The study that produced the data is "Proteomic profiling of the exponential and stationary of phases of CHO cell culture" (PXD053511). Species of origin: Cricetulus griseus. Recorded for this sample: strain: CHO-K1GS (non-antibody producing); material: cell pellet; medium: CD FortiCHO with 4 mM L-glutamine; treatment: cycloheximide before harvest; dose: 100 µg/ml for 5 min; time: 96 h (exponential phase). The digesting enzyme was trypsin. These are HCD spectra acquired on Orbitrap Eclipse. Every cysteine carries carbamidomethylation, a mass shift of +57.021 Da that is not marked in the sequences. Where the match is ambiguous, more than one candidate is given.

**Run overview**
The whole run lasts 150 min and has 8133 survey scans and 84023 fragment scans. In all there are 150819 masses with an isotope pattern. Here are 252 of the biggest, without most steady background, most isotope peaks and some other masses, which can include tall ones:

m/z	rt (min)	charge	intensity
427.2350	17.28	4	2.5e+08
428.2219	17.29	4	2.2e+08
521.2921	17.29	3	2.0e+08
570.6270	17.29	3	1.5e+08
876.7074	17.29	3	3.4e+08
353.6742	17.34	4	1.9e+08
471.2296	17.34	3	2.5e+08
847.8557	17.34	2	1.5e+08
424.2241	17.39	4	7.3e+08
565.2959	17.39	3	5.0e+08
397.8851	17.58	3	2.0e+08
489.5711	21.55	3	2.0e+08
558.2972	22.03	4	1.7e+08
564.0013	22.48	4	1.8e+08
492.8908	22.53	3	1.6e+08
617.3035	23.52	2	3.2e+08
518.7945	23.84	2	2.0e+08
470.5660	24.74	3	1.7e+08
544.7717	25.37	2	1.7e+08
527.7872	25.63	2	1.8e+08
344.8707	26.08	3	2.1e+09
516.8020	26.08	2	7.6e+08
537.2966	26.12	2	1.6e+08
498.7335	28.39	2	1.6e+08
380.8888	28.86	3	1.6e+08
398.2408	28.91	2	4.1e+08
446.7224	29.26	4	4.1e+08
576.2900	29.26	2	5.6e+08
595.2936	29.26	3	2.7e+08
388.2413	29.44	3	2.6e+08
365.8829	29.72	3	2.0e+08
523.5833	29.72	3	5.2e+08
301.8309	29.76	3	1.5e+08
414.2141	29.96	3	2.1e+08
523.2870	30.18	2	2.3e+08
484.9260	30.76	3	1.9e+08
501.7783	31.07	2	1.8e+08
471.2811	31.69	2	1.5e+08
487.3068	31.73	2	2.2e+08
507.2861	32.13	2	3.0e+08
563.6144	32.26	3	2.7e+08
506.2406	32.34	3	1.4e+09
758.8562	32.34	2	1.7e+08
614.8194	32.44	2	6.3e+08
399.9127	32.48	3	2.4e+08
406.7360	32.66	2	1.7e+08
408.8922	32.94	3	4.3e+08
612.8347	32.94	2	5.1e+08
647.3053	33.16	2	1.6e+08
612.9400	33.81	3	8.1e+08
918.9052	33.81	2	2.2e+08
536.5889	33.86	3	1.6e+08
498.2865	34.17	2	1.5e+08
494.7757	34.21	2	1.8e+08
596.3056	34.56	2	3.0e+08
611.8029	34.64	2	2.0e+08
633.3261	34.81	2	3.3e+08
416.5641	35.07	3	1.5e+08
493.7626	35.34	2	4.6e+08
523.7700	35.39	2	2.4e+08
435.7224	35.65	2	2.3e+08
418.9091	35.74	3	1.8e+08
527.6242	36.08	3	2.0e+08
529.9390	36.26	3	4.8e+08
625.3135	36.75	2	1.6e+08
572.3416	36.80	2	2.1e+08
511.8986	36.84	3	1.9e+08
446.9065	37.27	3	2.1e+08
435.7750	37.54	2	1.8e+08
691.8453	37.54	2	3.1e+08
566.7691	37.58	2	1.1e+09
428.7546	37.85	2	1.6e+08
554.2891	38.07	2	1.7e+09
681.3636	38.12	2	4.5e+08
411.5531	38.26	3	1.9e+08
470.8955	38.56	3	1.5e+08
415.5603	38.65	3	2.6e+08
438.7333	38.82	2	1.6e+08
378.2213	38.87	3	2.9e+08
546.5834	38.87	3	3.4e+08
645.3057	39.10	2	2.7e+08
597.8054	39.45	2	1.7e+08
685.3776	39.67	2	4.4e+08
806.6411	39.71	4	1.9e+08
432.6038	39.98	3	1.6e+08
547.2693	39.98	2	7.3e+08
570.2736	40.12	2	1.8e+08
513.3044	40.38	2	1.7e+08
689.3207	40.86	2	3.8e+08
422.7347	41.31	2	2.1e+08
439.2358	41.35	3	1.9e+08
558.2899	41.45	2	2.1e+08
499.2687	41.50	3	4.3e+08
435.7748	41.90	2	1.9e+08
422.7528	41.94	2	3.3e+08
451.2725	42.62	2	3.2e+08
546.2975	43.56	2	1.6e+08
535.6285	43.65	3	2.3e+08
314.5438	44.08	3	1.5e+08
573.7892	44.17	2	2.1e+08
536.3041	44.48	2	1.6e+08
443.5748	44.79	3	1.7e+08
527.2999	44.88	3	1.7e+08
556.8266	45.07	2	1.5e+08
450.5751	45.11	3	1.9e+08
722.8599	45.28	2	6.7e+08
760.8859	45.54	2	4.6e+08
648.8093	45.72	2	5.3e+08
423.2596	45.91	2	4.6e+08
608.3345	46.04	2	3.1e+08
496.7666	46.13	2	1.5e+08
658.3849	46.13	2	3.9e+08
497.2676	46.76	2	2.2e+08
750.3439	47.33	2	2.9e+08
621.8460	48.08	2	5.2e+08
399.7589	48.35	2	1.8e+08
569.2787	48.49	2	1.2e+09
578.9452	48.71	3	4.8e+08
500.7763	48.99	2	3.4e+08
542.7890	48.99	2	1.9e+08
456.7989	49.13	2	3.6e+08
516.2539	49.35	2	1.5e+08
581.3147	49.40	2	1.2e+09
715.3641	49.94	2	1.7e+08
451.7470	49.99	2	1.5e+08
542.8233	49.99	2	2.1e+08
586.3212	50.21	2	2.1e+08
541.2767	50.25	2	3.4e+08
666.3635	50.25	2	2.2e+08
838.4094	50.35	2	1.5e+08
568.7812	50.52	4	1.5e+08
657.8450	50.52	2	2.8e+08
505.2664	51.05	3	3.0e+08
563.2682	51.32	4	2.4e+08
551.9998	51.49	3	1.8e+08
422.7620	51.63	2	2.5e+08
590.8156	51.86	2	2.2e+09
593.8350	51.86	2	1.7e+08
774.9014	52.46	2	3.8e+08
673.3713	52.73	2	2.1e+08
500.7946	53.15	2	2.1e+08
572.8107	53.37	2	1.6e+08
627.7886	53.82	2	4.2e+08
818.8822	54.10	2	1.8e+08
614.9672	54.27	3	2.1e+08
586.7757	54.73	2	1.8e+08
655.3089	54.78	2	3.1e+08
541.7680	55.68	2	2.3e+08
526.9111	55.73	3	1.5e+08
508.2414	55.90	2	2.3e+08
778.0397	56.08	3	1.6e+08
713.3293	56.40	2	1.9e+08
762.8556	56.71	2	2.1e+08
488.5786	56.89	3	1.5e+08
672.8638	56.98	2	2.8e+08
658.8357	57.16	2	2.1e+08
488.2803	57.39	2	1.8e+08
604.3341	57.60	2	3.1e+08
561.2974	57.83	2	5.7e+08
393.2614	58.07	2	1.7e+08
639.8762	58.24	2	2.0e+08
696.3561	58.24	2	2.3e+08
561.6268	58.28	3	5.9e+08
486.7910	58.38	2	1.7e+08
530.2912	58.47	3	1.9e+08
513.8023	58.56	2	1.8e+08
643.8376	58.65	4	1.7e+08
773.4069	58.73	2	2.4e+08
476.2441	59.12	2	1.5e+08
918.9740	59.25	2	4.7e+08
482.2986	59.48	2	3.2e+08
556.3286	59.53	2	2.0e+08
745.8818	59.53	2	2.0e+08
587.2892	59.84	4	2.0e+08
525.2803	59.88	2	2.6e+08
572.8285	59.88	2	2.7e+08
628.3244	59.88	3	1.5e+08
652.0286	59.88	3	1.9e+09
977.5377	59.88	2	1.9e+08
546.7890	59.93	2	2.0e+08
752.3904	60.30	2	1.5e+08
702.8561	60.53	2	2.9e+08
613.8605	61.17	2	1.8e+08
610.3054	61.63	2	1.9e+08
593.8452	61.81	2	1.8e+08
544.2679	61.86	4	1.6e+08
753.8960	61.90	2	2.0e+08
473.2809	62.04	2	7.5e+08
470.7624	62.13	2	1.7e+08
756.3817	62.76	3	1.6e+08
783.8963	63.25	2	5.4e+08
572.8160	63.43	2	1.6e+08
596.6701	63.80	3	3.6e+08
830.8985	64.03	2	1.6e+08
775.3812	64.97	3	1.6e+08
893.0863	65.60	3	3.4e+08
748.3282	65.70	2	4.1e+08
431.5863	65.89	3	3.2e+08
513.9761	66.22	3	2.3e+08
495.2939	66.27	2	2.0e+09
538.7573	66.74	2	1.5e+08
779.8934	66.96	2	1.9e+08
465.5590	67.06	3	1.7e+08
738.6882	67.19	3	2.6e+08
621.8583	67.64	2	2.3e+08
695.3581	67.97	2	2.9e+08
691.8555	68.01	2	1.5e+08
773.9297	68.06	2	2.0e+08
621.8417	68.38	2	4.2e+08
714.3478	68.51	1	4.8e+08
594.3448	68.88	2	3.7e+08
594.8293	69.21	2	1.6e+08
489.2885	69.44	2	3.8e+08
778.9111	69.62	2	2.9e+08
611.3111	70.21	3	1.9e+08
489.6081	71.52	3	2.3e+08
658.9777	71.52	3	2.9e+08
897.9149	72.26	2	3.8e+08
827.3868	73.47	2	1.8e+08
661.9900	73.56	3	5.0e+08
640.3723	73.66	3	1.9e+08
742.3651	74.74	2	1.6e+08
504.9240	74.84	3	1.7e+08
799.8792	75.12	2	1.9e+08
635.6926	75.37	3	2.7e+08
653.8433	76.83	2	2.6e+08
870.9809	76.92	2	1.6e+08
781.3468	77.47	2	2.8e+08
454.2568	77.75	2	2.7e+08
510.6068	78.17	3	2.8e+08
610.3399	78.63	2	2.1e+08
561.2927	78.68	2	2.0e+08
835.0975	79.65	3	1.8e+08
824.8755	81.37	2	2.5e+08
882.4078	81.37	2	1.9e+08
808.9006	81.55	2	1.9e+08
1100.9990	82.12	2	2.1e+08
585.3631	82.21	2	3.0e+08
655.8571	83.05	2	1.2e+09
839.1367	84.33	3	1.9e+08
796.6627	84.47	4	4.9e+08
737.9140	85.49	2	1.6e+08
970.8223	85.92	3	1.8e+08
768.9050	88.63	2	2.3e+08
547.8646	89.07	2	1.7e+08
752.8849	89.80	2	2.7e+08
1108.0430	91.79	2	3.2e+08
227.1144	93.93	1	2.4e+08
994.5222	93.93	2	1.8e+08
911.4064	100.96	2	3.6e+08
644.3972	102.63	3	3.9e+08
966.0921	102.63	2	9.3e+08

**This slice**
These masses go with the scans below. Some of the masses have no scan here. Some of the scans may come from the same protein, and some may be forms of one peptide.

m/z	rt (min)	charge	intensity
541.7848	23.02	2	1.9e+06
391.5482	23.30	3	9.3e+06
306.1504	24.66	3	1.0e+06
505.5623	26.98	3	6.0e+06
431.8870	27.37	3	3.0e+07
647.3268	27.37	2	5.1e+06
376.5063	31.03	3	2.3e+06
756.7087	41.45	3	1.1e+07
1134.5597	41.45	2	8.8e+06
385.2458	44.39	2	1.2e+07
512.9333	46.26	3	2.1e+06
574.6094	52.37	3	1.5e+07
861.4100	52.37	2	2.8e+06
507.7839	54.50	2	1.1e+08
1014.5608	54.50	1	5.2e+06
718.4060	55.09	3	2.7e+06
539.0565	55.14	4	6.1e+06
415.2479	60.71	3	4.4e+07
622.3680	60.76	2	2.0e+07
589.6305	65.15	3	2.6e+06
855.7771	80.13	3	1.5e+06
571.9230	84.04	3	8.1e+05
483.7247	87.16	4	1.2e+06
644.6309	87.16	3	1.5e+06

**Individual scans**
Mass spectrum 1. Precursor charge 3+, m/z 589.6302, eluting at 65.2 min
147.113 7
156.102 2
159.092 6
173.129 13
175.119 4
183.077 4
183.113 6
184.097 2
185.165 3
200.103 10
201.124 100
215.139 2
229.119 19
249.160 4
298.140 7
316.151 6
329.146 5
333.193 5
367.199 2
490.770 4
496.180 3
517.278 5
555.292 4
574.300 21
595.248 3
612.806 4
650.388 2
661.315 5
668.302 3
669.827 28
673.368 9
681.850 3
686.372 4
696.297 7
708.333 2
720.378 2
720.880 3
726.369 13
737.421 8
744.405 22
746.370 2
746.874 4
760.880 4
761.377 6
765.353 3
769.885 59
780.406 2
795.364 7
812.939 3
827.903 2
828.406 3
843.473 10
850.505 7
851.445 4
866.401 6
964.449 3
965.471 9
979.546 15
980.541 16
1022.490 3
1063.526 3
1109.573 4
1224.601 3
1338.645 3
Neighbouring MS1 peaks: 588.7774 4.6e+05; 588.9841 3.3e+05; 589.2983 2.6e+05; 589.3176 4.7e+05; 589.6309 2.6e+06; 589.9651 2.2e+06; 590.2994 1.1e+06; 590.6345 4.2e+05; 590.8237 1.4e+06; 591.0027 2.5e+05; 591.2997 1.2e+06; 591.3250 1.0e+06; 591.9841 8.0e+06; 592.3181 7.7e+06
Fragment annotation: 147.113 y1 +K, 333.193 y2 +W, 517.278 y4 +PS, 574.300 y5 +G, 673.368 y6 +V, 744.405 y7 +A, 843.473 y8 +V, 980.541 y9 +H, 490.770 y9^2+, 1109.573 y10 +E, 555.292 y10^2+, 1224.601 y11 +D, 612.806 y11^2+, 1338.645 y12 +N, 669.827 y12^2+, 726.369 y13^2+ +I, 769.885 y14^2+ +S, 229.119 b2 +DL, 316.151 b3 +S, 661.315 y12-17^2+, 760.880 y14-18^2+, 761.377 y14-17^2+, 298.140 b3-18, 201.124 a2, 496.180 int. NDEH, 159.092 imm W
Assignment: DLSINDEHVAVGPSWK
Reliability: 99%
Other contenders: none
From: Short transient receptor potential channel 3 (I79_018644, G3I5A0)
Probable co-eluting peptide: AQELSGLLGYK (2+, m/z 589.83): 200.103 b2, 329.146 b3, 367.199 y3, 650.388 y6, 737.421 y7, 850.505 y8, 979.546 y9

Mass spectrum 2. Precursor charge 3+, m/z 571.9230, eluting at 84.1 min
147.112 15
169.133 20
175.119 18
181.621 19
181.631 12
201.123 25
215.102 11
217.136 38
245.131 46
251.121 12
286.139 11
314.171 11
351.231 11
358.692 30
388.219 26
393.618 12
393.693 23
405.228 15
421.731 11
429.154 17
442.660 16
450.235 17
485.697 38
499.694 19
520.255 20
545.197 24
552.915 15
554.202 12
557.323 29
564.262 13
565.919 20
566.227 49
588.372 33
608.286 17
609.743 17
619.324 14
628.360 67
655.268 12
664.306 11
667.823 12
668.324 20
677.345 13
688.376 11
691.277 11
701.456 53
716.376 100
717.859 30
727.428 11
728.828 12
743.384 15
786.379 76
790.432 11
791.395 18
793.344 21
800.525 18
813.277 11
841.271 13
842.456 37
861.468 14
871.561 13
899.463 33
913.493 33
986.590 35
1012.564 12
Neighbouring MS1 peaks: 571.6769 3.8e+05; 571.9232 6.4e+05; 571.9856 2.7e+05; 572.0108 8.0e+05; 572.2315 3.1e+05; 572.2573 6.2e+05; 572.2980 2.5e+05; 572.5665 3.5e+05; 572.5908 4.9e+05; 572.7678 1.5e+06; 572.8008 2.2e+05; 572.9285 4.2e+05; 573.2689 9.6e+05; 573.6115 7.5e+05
Fragment annotation: 175.119 y1 +R, 405.228 y3 +VM, 520.255 y4 +D, 619.324 y5 +V, 716.376 y6 +P, 358.692 y6^2+, 664.306 y11^2+, 728.828 y12^2+ +E, 793.344 y13^2+ +E, 552.915 y14^3+ +A, 565.919 prec-18^3+
Assignment: GAEEMETVIPVDVMR + a calcium ion in place of two protons (+37.947 Da) (site open)
Reliability: 90%
Other contenders: none
From: protein deglycase (Park7, G3IEU2)

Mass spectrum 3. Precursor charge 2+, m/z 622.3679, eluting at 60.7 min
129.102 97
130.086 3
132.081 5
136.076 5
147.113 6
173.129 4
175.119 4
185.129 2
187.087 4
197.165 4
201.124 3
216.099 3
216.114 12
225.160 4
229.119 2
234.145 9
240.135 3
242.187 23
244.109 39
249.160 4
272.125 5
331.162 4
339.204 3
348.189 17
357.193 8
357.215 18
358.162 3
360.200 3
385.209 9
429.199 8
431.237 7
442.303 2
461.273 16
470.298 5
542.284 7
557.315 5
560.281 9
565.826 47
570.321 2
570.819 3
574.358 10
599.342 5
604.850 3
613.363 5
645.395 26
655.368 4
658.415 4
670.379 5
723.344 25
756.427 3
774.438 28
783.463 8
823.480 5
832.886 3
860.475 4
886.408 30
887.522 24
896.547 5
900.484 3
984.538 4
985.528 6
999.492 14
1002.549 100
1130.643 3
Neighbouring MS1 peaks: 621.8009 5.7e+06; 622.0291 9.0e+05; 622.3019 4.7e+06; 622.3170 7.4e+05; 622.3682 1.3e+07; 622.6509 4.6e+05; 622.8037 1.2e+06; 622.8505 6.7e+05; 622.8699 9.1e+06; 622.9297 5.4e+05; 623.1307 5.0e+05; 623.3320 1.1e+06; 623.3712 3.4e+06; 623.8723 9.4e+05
Fragment annotation: 147.113 y1 +K, 234.145 y2 +S, 348.189 y3 +N, 461.273 y4 +L, 574.358 y5 +L, 645.395 y6 +A, 774.438 y7 +E, 887.522 y8 +L, 1002.549 y9 +D, 1130.643 y10 +K, 565.826 y10^2+, 242.187 b2 +LK, 357.215 b3 +D, 470.298 b4 +L, 599.342 b5 +E, 670.379 b6 +A, 783.463 b7 +L, 896.547 b8 +L, 129.102 y1-18, 130.086 y1-17, 331.162 y3-17, 756.427 y7-18, 984.538 y9-18, 985.528 y9-17, 557.315 y10-17^2+, 225.160 b2-17, 339.204 b3-18, 442.303 a4, 613.363 prec-18^2+, 185.129 int. AL, 201.124 int. DL-28, 229.119 int. DL, 358.162 int. DLE, 429.199 int. DLEA
Assignment: LKDLEALLNSK
Reliability: 99%
Other contenders: none
From: Prelamin-A/C (Lmna, A0A9J7J7R1)

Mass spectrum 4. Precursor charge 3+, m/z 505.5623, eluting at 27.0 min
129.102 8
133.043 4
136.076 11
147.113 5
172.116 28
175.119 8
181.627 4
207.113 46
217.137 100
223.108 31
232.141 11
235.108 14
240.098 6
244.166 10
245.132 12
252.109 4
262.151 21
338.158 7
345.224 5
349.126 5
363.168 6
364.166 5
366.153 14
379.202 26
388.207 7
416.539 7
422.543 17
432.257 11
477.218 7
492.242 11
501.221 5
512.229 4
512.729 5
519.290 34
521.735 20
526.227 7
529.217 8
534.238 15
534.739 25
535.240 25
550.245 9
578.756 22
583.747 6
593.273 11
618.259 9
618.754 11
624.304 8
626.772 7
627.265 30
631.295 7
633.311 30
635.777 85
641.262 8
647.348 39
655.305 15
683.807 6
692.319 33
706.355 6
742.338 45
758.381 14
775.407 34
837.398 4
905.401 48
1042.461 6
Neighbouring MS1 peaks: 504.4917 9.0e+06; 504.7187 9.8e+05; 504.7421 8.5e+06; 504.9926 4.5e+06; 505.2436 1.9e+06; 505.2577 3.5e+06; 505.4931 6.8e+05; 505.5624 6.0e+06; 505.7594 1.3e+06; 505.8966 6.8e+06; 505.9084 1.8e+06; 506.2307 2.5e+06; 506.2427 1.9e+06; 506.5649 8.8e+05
Fragment annotation: 175.119 y1 +R, 262.151 y2 +S, 492.242 y4 +TE, 655.305 y5 +Y, 742.338 y6 +S, 905.401 y7 +Y, 1042.461 y8 +H, 521.735 y8^2+, 550.245 y9^2+ +G, 578.756 y10^2+ +G, 635.777 y11^2+ +N, 692.319 y12^2+ +I, 245.132 b2 +MI, 627.265 b11^2+, 512.729 y8-18^2+, 626.772 y11-18^2+, 683.807 y12-17^2+, 618.259 b11-18^2+, 618.754 b11-17^2+, 217.137 a2, 252.109 int. GGH, 366.153 int. NGGH, 136.076 imm Y
Assignment: MINGGHYSYTESR
Reliability: 99%
Other contenders: none
From: protein deglycase (Park7, G3IEU2)
Probable co-eluting peptide: SFQQSSLGR (2+, m/z 505.26): 232.141 y2, 235.108 b2, 345.224 y3, 363.168 b3, 432.257 y4, 519.290 y5, 647.348 y6, 775.407 y7

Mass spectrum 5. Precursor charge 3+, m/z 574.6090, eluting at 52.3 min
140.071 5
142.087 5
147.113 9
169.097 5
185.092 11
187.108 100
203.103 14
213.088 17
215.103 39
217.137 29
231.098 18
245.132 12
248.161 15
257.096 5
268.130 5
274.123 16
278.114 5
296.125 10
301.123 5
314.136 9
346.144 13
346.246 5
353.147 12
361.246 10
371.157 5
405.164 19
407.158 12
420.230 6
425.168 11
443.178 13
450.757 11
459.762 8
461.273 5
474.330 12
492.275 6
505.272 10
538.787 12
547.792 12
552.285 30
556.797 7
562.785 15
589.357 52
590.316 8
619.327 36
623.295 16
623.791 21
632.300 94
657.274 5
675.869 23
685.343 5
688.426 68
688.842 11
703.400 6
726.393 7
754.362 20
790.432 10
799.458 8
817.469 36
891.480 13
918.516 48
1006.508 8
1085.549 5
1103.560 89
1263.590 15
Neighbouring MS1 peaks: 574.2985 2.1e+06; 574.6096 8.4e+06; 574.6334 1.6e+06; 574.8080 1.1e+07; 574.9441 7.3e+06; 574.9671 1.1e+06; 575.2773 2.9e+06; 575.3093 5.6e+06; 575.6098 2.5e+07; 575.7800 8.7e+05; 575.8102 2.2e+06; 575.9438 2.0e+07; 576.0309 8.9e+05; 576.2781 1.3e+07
Fragment annotation: 147.113 y1 +K, 346.246 y3 +AK, 461.273 y4 +D, 590.316 y5 +E, 703.400 y6 +L, 790.432 y7 +S, 891.480 y8 +T, 1006.508 y9 +D, 1103.560 y10 +P, 552.285 y10^2+, 1263.590 y11 +C, 632.300 y11^2+, 688.842 y12^2+ +I, 754.362 y13^2+ +M, 215.103 b2 +DV, 346.144 b3 +M, 1085.549 y10-18, 623.295 y11-18^2+, 623.791 y11-17^2+, 187.108 a2, 185.092 int. PD-28, 213.088 int. PD, 217.137 int. MI-28, 245.132 int. MI, 274.123 int. IC, 296.125 int. PDT-18, 314.136 int. PDT, 405.164 int. MIC
Assignment: DVMICPDTSLEDAKK
Reliability: 99%
Other contenders: none
From: protein deglycase (Park7, G3IEU2)
Probable co-eluting peptide: ETTEVDLLTK (2+, m/z 574.81): 231.098 b2, 248.161 y2, 361.246 y3, 474.330 y4, 589.357 y5, 688.426 y6, 817.469 y7, 918.516 y8

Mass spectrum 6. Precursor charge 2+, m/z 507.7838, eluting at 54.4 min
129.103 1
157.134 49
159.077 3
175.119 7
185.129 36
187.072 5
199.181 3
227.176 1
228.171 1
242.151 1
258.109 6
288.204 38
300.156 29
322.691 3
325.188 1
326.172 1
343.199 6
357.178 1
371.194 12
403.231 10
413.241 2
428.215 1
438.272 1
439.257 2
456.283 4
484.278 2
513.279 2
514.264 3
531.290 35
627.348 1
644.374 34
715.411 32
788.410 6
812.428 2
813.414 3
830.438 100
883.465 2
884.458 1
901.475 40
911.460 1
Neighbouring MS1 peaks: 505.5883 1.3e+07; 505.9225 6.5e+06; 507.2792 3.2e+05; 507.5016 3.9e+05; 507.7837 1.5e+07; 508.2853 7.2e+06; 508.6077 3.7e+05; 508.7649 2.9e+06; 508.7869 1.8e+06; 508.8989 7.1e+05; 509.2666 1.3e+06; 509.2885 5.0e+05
Fragment annotation: 175.119 y1 +R, 288.204 y2 +L, 403.231 y3 +D, 531.290 y4 +Q, 644.374 y5 +L, 322.691 y5^2+, 715.411 y6 +A, 830.438 y7 +D, 901.475 y8 +A, 185.129 b2 +LA, 300.156 b3 +D, 371.194 b4 +A, 484.278 b5 +L, 513.279 y4-18, 514.264 y4-17, 627.348 y5-17, 812.428 y7-18, 813.414 y7-17, 883.465 y8-18, 884.458 y8-17, 157.134 a2, 343.199 a4, 456.283 a5, 159.077 int. AD-28, 187.072 int. AD, 242.151 int. LQ, 258.109 int. ADA, 357.178 int. LQD, 428.215 int. DALQ
Assignment: LADALQDLR
Reliability: 99%
Other contenders: none
From: Prelamin-A/C (Lmna, A0A9J7J7R1)

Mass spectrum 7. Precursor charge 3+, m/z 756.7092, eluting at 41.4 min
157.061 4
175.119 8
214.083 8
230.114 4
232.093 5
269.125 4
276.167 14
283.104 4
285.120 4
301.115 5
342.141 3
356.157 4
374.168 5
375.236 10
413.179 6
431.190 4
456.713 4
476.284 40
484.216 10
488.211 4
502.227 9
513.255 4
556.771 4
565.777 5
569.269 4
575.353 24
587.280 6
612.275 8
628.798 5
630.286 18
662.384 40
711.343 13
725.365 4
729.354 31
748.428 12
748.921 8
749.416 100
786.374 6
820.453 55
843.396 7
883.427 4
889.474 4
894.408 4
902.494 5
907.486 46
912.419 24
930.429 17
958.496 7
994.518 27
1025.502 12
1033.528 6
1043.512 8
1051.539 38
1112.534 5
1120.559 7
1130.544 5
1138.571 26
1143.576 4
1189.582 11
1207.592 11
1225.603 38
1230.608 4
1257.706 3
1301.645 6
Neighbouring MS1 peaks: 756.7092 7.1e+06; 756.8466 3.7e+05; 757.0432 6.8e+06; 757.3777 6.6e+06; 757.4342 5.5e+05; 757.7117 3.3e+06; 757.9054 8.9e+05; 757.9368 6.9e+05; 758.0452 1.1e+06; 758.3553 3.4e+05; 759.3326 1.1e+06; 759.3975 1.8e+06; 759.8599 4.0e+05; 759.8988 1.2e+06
Fragment annotation: 175.119 y1 +R, 276.167 y2 +T, 375.236 y3 +V, 476.284 y4 +T, 575.353 y5 +V, 662.384 y6 +S, 749.416 y7 +S, 820.453 y8 +A, 907.486 y9 +S, 994.518 y10 +S, 1051.539 y11 +G, 1138.571 y12 +S, 1225.603 y13 +S, 230.114 b3 +AAS, 374.168 b5 +GS, 431.190 b6 +G, 502.227 b7 +A, 630.286 b8 +Q, 729.354 b9 +V, 786.374 b10 +G, 843.396 b11 +G, 930.429 b12 +S, 1043.512 b13 +I, 1130.544 b14 +S, 889.474 y9-18, 1033.528 y11-18, 1120.559 y12-18, 1207.592 y13-18, 269.125 b4-18, 356.157 b5-18, 413.179 b6-18, 484.216 b7-18, 612.275 b8-18, 711.343 b9-18, 912.419 b12-18, 1025.502 b13-18, 1112.534 b14-18, 214.083 int. SGS-18, 232.093 int. SGS
Assignment: AASGSGAQVGGSISSGSSASSVTVTR
Reliability: 99%
Other contenders: none
From: Prelamin-A/C (Lmna, A0A9J7J7R1)

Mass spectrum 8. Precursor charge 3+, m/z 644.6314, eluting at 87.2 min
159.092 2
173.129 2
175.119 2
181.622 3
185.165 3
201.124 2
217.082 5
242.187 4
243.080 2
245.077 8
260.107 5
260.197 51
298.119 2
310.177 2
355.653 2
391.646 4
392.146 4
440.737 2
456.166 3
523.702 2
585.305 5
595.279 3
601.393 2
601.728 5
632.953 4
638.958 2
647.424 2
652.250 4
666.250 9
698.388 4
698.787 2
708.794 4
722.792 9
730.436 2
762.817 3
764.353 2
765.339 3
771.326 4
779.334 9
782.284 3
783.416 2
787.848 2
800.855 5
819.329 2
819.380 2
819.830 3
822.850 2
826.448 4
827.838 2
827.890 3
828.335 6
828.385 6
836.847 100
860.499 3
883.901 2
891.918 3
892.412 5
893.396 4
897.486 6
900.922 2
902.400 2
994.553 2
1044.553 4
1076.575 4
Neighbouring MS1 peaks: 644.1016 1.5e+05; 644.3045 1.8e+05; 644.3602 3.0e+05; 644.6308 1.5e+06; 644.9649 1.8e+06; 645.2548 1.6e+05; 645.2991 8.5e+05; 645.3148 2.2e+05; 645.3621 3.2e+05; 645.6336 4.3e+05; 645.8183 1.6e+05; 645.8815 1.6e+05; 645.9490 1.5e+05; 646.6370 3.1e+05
Fragment annotation: 260.197 y2 +IK, 601.393 y5 +LLD, 730.436 y6 +E, 900.922 y14^2+, 260.107 b2 +MQ, 782.284 b6, 242.187 y2-18, 764.353 y12-17^2+, 827.890 y13-18^2+, 828.385 y13-17^2+, 891.918 y14-18^2+, 892.412 y14-17^2+, 243.080 b2-17, 638.958 prec-17^3+
Assignment: MQQQLDEYQELLDIK, carrying a calcium ion in place of two protons (+37.947 Da) at an undetermined site
Reliability: 40%
Other contenders: none
From: Prelamin-A/C (Lmna, A0A9J7J7R1), if the peptide is right

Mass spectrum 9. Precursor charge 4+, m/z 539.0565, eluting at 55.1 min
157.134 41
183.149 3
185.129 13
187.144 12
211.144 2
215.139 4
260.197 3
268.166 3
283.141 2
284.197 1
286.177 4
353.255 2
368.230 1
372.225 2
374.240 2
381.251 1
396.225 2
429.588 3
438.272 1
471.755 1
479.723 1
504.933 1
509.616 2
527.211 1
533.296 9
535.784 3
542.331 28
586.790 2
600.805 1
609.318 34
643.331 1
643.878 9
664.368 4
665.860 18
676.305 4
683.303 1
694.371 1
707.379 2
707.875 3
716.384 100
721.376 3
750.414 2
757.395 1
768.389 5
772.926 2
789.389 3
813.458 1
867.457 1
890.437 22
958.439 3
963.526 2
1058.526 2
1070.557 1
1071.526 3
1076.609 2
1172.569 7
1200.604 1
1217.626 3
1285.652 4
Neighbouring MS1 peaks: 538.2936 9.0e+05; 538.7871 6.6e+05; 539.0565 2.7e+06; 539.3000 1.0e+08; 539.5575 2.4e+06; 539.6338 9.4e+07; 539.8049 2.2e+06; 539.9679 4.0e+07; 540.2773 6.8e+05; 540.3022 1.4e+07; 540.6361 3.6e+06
Fragment annotation: 372.225 y3 +PQK, 750.414 y6 +SYK, 963.526 y8 +NV, 1076.609 y9 +L, 643.878 y11^2+ +PI, 429.588 y11^3+, 768.389 b8, 867.457 b9 +V
Assignment: LKPDEGGAVPILNVSYKPQK
Reliability: 90%
Other contenders: none
From: ATP-binding cassette sub-family E member 1 (H671_3g9711, A0A061I9K1)

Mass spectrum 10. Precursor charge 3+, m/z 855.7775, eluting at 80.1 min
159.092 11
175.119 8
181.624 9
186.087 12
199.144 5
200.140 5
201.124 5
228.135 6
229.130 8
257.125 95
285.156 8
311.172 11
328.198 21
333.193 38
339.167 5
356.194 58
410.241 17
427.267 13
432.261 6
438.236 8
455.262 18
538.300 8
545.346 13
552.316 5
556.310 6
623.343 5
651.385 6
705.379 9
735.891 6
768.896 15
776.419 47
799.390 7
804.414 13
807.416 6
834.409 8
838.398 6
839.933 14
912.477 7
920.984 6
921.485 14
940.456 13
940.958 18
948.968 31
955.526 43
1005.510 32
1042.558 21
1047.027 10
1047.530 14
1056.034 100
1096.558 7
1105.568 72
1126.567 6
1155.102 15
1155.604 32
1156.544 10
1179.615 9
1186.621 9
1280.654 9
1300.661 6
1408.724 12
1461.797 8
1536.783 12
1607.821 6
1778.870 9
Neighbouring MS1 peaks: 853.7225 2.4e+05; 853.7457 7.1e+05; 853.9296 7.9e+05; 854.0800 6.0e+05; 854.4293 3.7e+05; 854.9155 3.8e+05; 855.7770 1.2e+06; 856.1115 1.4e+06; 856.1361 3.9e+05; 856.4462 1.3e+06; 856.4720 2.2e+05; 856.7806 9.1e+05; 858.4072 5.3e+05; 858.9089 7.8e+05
Fragment annotation: 333.193 y2 +WK, 432.261 y3 +V, 545.346 y4 +L, 955.526 y8, 1042.558 y9 +S, 1179.615 y10 +H, 1408.724 y13 +GAT, 1536.783 y15 +GA, 768.896 y15^2+, 1607.821 y16 +A, 804.414 y16^2+, 839.933 y17^2+ +A, 948.968 y18^2+ +W(+31.99), 1005.510 y19^2+ +I, 1056.034 y20^2+ +T, 1105.568 y21^2+ +V, 1155.102 y22^2+ +V, 257.125 b3 +AGQ, 356.194 b4 +V, 455.262 b5 +V, 556.310 b6 +T, 940.456 y18-17^2+, 1047.027 y20-18^2+, 1096.558 y21-18^2+, 339.167 b4-17, 438.236 b5-17, 538.300 b6-18, 651.385 b7-18, 229.130 a3, 328.198 a4, 427.267 a5, 186.087 int. GQ, 199.144 int. VV, 200.140 int. QV-28, 201.124 int. VT, 228.135 int. QV, 285.156 int. GQV, 623.343 int. PPTDLV, 159.092 imm W, 940.958 y18-17^2+ isotope, 1047.530 y20-18^2+ isotope, 1155.604 y22^2+ isotope
Assignment: AGQVVTIW(+31.99)AAGAGATHSPPTDLVWK
Reliability: 90%
Other contenders: none
From: Prelamin-A/C (Lmna, A0A9J7J7R1)

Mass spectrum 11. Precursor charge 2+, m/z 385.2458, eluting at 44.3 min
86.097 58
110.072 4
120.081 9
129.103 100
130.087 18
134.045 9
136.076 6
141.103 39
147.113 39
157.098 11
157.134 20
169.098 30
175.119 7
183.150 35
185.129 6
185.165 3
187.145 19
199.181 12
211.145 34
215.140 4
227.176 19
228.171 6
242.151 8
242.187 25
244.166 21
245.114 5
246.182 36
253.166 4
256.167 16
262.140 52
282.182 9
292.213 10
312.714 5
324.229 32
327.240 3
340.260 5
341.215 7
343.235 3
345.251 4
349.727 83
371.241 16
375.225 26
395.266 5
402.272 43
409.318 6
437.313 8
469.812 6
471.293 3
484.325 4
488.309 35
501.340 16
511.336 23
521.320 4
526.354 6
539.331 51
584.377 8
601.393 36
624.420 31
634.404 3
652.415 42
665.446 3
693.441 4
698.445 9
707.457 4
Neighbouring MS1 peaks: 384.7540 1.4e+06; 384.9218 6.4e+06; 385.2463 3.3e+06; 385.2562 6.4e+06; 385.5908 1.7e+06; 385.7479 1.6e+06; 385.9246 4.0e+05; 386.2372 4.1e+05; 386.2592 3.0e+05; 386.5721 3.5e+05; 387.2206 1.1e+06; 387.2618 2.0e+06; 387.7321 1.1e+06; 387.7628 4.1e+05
Fragment annotation: 134.045 y1 +D, 262.140 y2 +K, 375.225 y3 +L, 488.309 y4 +L, 601.393 y5 +L, 698.445 y6 +P, 349.727 y6^2+, 169.098 b2 +AP, 282.182 b3 +L, 395.266 b4 +L, 245.114 y2-17, 341.215 y6-17^2+, 141.103 a2, 324.229 int. PLL, 340.260 int. LLL, 437.313 int. PLLL, 86.097 imm L/I
Assignment: APLLLKD
Reliability: 99%
Other contenders: none
From: protein deglycase (Park7, G3IEU2)
Probable co-eluting peptide: TLRPALVGVVK (3+, m/z 384.92): 147.113 y1, 215.140 b2, 246.182 y2, 345.251 y3, 371.241 b3, 402.272 y4, 501.340 y5, 539.331 b5, 652.415 b6

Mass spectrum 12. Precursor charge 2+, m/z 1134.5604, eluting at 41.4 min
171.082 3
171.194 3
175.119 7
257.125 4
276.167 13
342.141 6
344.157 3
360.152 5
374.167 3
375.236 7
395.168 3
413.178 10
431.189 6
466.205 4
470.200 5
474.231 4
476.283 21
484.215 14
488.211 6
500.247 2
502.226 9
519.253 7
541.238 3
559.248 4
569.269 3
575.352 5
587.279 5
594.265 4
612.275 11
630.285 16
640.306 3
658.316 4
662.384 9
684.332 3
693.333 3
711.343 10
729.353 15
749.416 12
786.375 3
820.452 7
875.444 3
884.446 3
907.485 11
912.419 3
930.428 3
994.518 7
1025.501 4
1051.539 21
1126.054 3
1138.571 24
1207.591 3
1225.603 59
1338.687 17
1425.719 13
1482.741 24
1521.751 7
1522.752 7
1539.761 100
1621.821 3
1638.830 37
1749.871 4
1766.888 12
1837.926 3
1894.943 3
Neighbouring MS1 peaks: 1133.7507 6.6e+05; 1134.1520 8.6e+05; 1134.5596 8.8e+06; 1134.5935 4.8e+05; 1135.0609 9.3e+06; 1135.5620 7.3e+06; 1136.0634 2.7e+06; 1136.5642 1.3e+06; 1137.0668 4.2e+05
The same neutral mass as scan 7, at another charge and at about the same time. The peaks in common include scan 7's y6, y7, y8, y9, y10, y11, y12 and y13.
Fragment annotation: 175.119 y1 +R, 276.167 y2 +T, 375.236 y3 +V, 476.283 y4 +T, 575.352 y5 +V, 662.384 y6 +S, 749.416 y7 +S, 820.452 y8 +A, 907.485 y9 +S, 994.518 y10 +S, 1051.539 y11 +G, 1138.571 y12 +S, 1225.603 y13 +S, 1338.687 y14 +I, 1425.719 y15 +S, 1482.741 y16 +G, 1539.761 y17 +G, 1638.830 y18 +V, 1766.888 y19 +Q, 1837.926 y20 +A, 1894.943 y21 +G, 374.167 b5, 431.189 b6 +G, 502.226 b7 +A, 630.285 b8 +Q, 729.353 b9 +V, 786.375 b10 +G, 930.428 b12 +GS, 1207.591 y13-18, 1521.751 y17-18, 1749.871 y19-17, 413.178 b6-18, 484.215 b7-18, 612.275 b8-18, 711.343 b9-18, 912.419 b12-18, 1025.501 b13-18, 474.231 a7, 1126.054 prec-17^2+, 257.125 int. GAQ, 344.157 int. SGAQ, 1522.752 y17-18 isotope
Assignment: AASGSGAQVGGSISSGSSASSVTVTR
Reliability: 99%
Other contenders: none
From: Prelamin-A/C (Lmna, A0A9J7J7R1)

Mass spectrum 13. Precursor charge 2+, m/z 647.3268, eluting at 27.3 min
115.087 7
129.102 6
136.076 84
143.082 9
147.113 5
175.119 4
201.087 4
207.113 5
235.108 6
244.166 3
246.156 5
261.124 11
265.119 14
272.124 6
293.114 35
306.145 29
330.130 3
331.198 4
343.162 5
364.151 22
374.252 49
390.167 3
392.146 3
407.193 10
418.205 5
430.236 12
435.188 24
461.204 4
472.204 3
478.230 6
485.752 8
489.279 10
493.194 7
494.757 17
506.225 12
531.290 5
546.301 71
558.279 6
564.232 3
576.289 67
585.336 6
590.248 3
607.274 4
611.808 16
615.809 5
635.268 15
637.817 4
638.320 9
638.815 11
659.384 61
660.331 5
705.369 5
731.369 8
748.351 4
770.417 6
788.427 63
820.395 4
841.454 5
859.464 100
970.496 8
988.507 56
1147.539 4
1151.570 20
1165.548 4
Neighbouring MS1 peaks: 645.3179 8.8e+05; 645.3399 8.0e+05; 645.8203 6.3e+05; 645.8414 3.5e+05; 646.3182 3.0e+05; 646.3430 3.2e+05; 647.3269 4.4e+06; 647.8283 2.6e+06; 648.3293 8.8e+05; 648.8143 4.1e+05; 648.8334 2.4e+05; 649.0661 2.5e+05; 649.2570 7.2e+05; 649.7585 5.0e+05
Fragment annotation: 147.113 y1 +K, 374.252 y3 +AR, 489.279 y4 +D, 546.301 y5 +G, 659.384 y6 +L, 788.427 y7 +E, 859.464 y8 +A, 430.236 y8^2+, 988.507 y9 +E, 494.757 y9^2+, 1151.570 y10 +Y, 576.289 y10^2+, 611.808 y11^2+ +A, 143.082 b2 +AA, 306.145 b3 +Y, 435.188 b4 +E, 506.225 b5 +A, 635.268 b6 +E, 748.351 b7 +L, 1147.539 b11, 129.102 y1-18, 770.417 y7-18, 841.454 y8-18, 970.496 y9-18, 485.752 y9-18^2+, 115.087 a2, 407.193 a4, 478.230 a5, 607.274 a6, 638.320 prec-18^2+, 638.815 prec-17^2+, 201.087 int. EA, 207.113 int. AY-28, 235.108 int. AY, 265.119 int. YE-28, 293.114 int. YE, 330.130 int. EAE, 364.151 int. AYE, 493.194 int. YEAE, 136.076 imm Y
Assignment: AAYEAELGDARK
Reliability: 99%
Other contenders: none
From: Prelamin-A/C (Lmna, A0A9J7J7R1)

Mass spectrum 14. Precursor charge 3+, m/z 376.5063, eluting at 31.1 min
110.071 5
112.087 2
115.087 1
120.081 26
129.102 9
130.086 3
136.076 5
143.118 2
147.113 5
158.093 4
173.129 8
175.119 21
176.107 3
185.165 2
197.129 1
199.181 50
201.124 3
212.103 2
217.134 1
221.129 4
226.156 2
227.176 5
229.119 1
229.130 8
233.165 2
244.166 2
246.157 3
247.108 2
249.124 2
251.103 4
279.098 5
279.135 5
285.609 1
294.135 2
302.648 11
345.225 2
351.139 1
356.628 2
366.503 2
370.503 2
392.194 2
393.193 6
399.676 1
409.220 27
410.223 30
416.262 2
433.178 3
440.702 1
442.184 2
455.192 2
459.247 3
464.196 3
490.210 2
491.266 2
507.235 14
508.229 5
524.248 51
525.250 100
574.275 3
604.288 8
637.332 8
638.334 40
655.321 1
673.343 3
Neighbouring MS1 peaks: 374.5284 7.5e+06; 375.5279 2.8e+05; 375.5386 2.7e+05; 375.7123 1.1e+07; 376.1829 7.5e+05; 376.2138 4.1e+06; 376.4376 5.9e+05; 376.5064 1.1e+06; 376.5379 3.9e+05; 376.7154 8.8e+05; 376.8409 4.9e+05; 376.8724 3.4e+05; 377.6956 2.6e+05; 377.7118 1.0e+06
Fragment annotation: 175.119 y1 +R, 345.225 y3 +GL, 416.262 y4 +A, 399.676 y7^2+ +TE(+37.95)N, 464.196 y8^2+ +E, 201.124 b2 +SL, 158.093 y1-17, 455.192 y8-18^2+, 173.129 a2, 370.503 prec-18^3+, 112.087 imm R-17
Assignment: SLETENAGLR with a calcium ion in place of two protons (+37.947 Da); the site is not settled
Reliability: 40%
Other contenders: none
From: Prelamin-A/C (Lmna, A0A9J7J7R1), if the peptide is right

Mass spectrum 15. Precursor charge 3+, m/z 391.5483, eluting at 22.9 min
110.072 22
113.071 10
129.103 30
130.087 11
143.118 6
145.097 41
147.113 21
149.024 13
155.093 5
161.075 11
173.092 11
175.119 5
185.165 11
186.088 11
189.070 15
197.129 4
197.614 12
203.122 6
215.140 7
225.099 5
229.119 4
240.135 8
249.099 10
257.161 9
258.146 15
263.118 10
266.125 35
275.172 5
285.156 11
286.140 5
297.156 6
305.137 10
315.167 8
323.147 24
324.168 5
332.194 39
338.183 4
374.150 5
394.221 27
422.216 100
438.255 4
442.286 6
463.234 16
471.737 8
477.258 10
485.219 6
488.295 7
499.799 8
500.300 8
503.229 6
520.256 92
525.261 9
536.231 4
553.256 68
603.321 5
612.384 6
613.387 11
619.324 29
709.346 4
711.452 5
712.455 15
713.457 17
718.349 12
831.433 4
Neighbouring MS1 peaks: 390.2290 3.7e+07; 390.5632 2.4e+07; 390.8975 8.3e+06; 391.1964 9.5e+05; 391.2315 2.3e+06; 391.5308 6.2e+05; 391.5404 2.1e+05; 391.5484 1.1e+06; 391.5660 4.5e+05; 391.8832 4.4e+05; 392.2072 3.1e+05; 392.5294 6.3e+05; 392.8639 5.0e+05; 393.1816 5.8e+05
Fragment annotation: 175.119 y1 +R, 488.295 y4 +GKQ, 603.321 y5 +N(+0.98), 718.349 y6 +D, 831.433 y7 +I, 471.737 y8-18^2+, 185.165 a2
Assignment: LVEIDN(+0.98)GKQR
Reliability: 70%
Other contenders: none
From: Prelamin-A/C (Lmna, A0A9J7J7R1), if the peptide is right

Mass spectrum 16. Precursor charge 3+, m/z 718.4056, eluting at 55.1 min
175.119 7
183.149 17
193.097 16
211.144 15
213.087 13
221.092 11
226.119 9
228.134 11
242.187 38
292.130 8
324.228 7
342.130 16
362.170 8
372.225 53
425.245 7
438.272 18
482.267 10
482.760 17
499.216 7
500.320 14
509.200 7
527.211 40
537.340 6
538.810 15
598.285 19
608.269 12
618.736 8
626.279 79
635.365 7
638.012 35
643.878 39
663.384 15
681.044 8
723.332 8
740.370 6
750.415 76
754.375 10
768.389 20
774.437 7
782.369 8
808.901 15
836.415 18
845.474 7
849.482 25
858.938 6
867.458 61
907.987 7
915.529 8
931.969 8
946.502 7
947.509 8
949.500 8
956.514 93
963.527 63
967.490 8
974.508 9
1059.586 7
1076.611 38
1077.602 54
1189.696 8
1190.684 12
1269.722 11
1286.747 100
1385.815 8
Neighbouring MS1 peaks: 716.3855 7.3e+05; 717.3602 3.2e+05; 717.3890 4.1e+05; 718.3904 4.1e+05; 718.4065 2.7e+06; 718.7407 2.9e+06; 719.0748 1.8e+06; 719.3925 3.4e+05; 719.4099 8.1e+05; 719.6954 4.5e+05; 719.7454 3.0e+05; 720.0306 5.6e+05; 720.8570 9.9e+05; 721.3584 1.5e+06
The same neutral mass as scan 9, in a different charge state and at about the same time. The peaks in common include scan 9's b8, b9, y3, y6, y8, y9 and y11^2+.
Fragment annotation: 372.225 y3 +PQK, 500.320 y4 +K, 663.384 y5 +Y, 750.415 y6 +S, 849.482 y7 +V, 425.245 y7^2+, 963.527 y8 +N, 482.267 y8^2+, 1076.611 y9 +L, 538.810 y9^2+, 1189.696 y10 +I, 1286.747 y11 +P, 643.878 y11^2+, 1385.815 y12 +V, 907.987 y17^2+, 956.514 y18^2+ +P, 638.012 y18^3+, 242.187 b2 +LK, 768.389 b8, 867.458 b9 +V, 482.760 b10^2+ +P, 1077.602 b11 +I, 1190.684 b12 +L, 1269.722 y11-17, 635.365 y11-17^2+, 947.509 y18-18^2+, 946.502 b10-18, 1059.586 b11-18, 183.149 int. PI-28, 211.144 int. PI, 213.087 int. PD, 226.119 int. PQ, 228.134 int. LN, 324.228 int. PIL, 342.130 int. PDE, 438.272 int. PILN, 527.211 int. PDEGGA, 537.340 int. PILNV
Assignment: LKPDEGGAVPILNVSYKPQK
Reliability: 99%
Other contenders: none
From: ATP-binding cassette sub-family E member 1 (H671_3g9711, A0A061I9K1)

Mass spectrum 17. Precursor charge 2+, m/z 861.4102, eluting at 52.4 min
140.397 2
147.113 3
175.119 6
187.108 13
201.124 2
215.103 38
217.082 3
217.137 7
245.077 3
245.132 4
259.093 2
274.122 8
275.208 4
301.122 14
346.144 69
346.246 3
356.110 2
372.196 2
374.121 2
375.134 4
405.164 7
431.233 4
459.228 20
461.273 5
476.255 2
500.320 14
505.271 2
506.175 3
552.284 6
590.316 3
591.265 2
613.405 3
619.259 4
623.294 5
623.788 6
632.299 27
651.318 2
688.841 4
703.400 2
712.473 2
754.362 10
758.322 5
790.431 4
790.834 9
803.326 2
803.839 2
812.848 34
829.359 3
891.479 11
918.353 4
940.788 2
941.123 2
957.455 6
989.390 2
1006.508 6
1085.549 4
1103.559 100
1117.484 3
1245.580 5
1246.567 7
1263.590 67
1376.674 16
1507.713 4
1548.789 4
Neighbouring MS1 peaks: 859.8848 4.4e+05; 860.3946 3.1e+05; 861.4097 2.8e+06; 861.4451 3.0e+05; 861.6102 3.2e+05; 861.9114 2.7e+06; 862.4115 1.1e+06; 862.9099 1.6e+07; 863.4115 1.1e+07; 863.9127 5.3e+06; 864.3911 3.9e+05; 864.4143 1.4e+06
Same neutral mass as scan 5, in a different charge state and at about the same time. Shared peaks include scan 5's y8, y9, y10, y10^2+, y11, y11^2+, y12^2+ and y13^2+.
Fragment annotation: 147.113 y1 +K, 275.208 y2 +K, 346.246 y3 +A, 461.273 y4 +D, 590.316 y5 +E, 703.400 y6 +L, 790.431 y7 +S, 891.479 y8 +T, 1006.508 y9 +D, 1103.559 y10 +P, 552.284 y10^2+, 1263.590 y11 +C, 632.299 y11^2+, 1376.674 y12 +I, 688.841 y12^2+, 1507.713 y13 +M, 754.362 y13^2+, 215.103 b2 +DV, 346.144 b3 +M, 459.228 b4 +I, 619.259 b5 +C, 1085.549 y10-18, 1245.580 y11-18, 1246.567 y11-17, 623.294 y11-18^2+, 623.788 y11-17^2+, 187.108 a2, 431.233 a4, 591.265 a5, 201.124 int. SL, 217.082 int. DT, 217.137 int. MI-28, 245.077 int. ED, 245.132 int. MI, 274.122 int. IC, 405.164 int. MIC
Assignment: DVMICPDTSLEDAKK
Reliability: 99%
Other contenders: none
From: protein deglycase (Park7, G3IEU2)

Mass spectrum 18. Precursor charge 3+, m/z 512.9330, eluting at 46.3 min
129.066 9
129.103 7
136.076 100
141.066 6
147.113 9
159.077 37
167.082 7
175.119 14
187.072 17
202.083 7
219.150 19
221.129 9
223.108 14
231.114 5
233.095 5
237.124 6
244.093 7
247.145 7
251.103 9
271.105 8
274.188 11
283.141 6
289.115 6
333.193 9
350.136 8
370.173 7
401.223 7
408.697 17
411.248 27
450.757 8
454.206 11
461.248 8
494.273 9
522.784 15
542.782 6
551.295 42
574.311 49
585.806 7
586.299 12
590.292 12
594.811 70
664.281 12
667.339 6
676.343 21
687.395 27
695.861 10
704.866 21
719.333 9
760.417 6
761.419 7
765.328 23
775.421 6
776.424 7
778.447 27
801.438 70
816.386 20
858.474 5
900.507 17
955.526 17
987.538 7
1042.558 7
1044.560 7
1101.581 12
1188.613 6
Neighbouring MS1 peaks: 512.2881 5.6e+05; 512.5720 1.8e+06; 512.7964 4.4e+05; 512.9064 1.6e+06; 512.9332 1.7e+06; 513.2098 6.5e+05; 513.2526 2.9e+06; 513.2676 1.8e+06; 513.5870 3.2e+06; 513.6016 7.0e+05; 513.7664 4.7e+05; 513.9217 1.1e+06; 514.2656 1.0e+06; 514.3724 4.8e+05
Against scan 10, the neutral mass is about 1028.53 Da lighter. Shared peaks include scan 10's y2, y8 and y9.
Fragment annotation: 147.113 y1 +K, 333.193 y2 +W, 761.419 y6, 858.474 y7 +P, 955.526 y8 +P, 1042.558 y9 +S, 704.866 y13^2+, 129.066 b2 +GA, 129.103 y1-18, 695.861 y13-18^2+
Assignment: GAGATHSPPTDLVWK
Reliability: 90%
Other contenders: none
From: Prelamin-A/C (Lmna, A0A9J7J7R1)

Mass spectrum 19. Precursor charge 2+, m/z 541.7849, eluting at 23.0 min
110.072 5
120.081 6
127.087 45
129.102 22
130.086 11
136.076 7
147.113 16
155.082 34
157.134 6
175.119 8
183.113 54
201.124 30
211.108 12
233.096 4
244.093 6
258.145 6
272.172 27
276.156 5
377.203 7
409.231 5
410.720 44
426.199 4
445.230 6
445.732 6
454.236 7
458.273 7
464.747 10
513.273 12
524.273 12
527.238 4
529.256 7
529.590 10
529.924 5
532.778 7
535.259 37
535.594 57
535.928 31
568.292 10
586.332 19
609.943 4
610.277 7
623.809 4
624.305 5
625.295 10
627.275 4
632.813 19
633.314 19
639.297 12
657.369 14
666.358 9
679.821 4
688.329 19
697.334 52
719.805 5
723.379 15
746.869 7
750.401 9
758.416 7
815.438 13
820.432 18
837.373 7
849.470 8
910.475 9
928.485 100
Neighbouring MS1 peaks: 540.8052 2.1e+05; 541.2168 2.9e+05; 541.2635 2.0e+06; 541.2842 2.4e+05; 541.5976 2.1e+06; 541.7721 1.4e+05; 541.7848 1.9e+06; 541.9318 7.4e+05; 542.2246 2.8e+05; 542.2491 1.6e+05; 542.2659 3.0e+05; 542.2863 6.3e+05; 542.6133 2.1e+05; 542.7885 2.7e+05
Fragment annotation: 175.119 y1 +R, 458.273 y4 +P(+15.99)GL, 586.332 y6 +GA, 657.369 y7 +A, 758.416 y8 +T, 815.438 y9 +G, 928.485 y10 +P(+15.99), 464.747 y10^2+, 513.273 y11^2+ +P, 155.082 b2 +GP, 426.199 b5 +P(+15.99)GT, 625.295 b8 +AGA, 910.475 y10-18, 127.087 a2, 532.778 prec-18^2+
Assignment: GPP(+15.99)GTAGAP(+15.99)GLR
Reliability: 75%
Other contenders: none
From: Collagen alpha-1(III) chain-like isoform 2 (H671_2g5666, A0A061IIR5), if the peptide is right

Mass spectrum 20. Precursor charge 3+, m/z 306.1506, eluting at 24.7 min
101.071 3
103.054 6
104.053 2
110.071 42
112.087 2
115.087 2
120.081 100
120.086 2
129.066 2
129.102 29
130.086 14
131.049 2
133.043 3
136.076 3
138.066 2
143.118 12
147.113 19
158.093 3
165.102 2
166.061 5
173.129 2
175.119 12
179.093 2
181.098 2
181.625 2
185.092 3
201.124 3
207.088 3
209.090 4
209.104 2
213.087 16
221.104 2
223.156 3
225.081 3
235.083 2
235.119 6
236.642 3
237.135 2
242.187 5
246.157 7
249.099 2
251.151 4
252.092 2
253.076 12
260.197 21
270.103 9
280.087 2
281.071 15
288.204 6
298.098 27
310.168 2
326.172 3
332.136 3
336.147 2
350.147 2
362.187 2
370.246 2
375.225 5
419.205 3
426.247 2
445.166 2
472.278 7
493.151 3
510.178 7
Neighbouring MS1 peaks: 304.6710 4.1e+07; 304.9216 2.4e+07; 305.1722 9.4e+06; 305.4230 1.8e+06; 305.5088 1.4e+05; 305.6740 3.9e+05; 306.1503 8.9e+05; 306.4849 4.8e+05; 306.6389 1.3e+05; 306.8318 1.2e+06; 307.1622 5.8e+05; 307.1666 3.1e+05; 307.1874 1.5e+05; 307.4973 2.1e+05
Fragment annotation: 147.113 y1 +K, 260.197 y2 +L, 375.225 y3 +D, 472.278 y4 +P, 236.642 y4^2+, 445.166 b3 +FCH, 129.102 y1-18, 130.086 y1-17, 242.187 y2-18, 185.092 int. PD-28, 213.087 int. PD, 235.119 int. HP, 270.103 int. CH-28, 298.098 int. CH, 326.172 int. PDL, 350.147 int. HPD, 510.178 int. CHPD, 110.071 imm H, 120.081 imm F, 133.043 imm C(cam)
Assignment: FCHPDLK
Reliability: 95%
Other contenders: none
From: Collagen alpha-1(III) chain-like isoform 2 (H671_2g5666, A0A061IIR5)

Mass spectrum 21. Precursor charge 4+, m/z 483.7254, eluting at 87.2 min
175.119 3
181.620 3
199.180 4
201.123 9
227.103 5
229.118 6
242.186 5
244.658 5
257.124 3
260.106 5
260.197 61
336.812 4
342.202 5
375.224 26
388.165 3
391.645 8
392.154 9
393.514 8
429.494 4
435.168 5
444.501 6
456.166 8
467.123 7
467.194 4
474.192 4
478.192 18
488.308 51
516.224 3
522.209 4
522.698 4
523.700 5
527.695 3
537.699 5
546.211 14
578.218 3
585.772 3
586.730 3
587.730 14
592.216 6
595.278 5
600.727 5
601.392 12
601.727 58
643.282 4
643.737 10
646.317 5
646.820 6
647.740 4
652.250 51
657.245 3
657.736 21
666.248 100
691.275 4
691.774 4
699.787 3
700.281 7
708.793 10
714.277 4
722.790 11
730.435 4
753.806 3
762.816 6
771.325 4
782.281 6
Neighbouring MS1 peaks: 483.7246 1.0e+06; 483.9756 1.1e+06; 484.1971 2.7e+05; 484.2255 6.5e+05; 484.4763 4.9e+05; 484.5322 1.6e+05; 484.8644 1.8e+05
Fragment annotation: 260.197 y2 +IK, 375.224 y3 +D, 488.308 y4 +L, 244.658 y4^2+, 601.392 y5 +L, 730.435 y6 +E, 260.106 b2 +MQ, 388.165 b3 +Q, 516.224 b4 +Q, 782.281 b6 +LD(+37.95), 242.186 y2-18, 643.282 y10-18^2+, 342.202 int. LLD
Assignment: MQQQLDEYQELLDIK plus a calcium ion in place of two protons (+37.947 Da), site not determined
Reliability: 90%
Other contenders: none
From: Prelamin-A/C (Lmna, A0A9J7J7R1)

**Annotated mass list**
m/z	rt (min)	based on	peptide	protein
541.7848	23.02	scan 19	GPP(+15.99)GTAGAP(+15.99)GLR (uncertain)	Collagen alpha-1(III) chain-like isoform 2 (A0A061IIR5), if the peptide is right
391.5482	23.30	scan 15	LVEIDN(+0.98)GKQR (uncertain)	Lmna, if the peptide is right
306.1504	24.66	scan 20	FCHPDLK	Collagen alpha-1(III) chain-like isoform 2 (A0A061IIR5)
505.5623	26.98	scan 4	MINGGHYSYTESR	Park7
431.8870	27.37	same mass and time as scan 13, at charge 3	AAYEAELGDARK	Lmna
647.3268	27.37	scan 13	AAYEAELGDARK	Lmna
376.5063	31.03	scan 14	SLETENAGLR + a calcium ion in place of two protons (+37.947 Da) (site open) (only a guess)	Lmna, if the peptide is right
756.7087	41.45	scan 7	AASGSGAQVGGSISSGSSASSVTVTR	Lmna
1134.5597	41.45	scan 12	AASGSGAQVGGSISSGSSASSVTVTR	Lmna
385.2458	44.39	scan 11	APLLLKD	Park7
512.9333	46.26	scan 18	GAGATHSPPTDLVWK	Lmna
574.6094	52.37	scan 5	DVMICPDTSLEDAKK	Park7
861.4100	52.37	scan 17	DVMICPDTSLEDAKK	Park7
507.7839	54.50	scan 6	LADALQDLR	Lmna
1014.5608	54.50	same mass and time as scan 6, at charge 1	LADALQDLR	Lmna
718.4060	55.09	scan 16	LKPDEGGAVPILNVSYKPQK	ATP-binding cassette sub-family E member 1 (A0A061I9K1)
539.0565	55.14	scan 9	LKPDEGGAVPILNVSYKPQK	ATP-binding cassette sub-family E member 1 (A0A061I9K1)
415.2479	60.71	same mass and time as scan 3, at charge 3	LKDLEALLNSK	Lmna
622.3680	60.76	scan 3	LKDLEALLNSK	Lmna
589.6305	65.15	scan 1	DLSINDEHVAVGPSWK	Short transient receptor potential channel 3 (G3I5A0)
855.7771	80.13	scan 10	AGQVVTIW(+31.99)AAGAGATHSPPTDLVWK	Lmna
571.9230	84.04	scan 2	GAEEMETVIPVDVMR, carrying a calcium ion in place of two protons (+37.947 Da) at an undetermined site	Park7
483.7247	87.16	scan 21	MQQQLDEYQELLDIK with a calcium ion in place of two protons (+37.947 Da) (unlocalised)	Lmna
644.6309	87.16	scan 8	MQQQLDEYQELLDIK and a calcium ion in place of two protons (+37.947 Da), position not fixed by the fragments (only a guess)	Lmna, if the peptide is right

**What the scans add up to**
- Scans 2, 4, 5, 11 and 17: 4 peptides of protein deglycase (Park7, G3IEU2). These scans cover residues 13-27, 49-63, 133-145 and 183-189 of its 189 residues.
- Scans 3, 6, 7, 10, 12, 13, 18 and 21: 7 peptides of Prelamin-A/C (Lmna, A0A9J7J7R1). These scans cover residues 129-140, 184-194, 291-299, 402-416, 541-565 and 648-673 of its 713 residues. Scans 8, 14 and 15 may belong here too.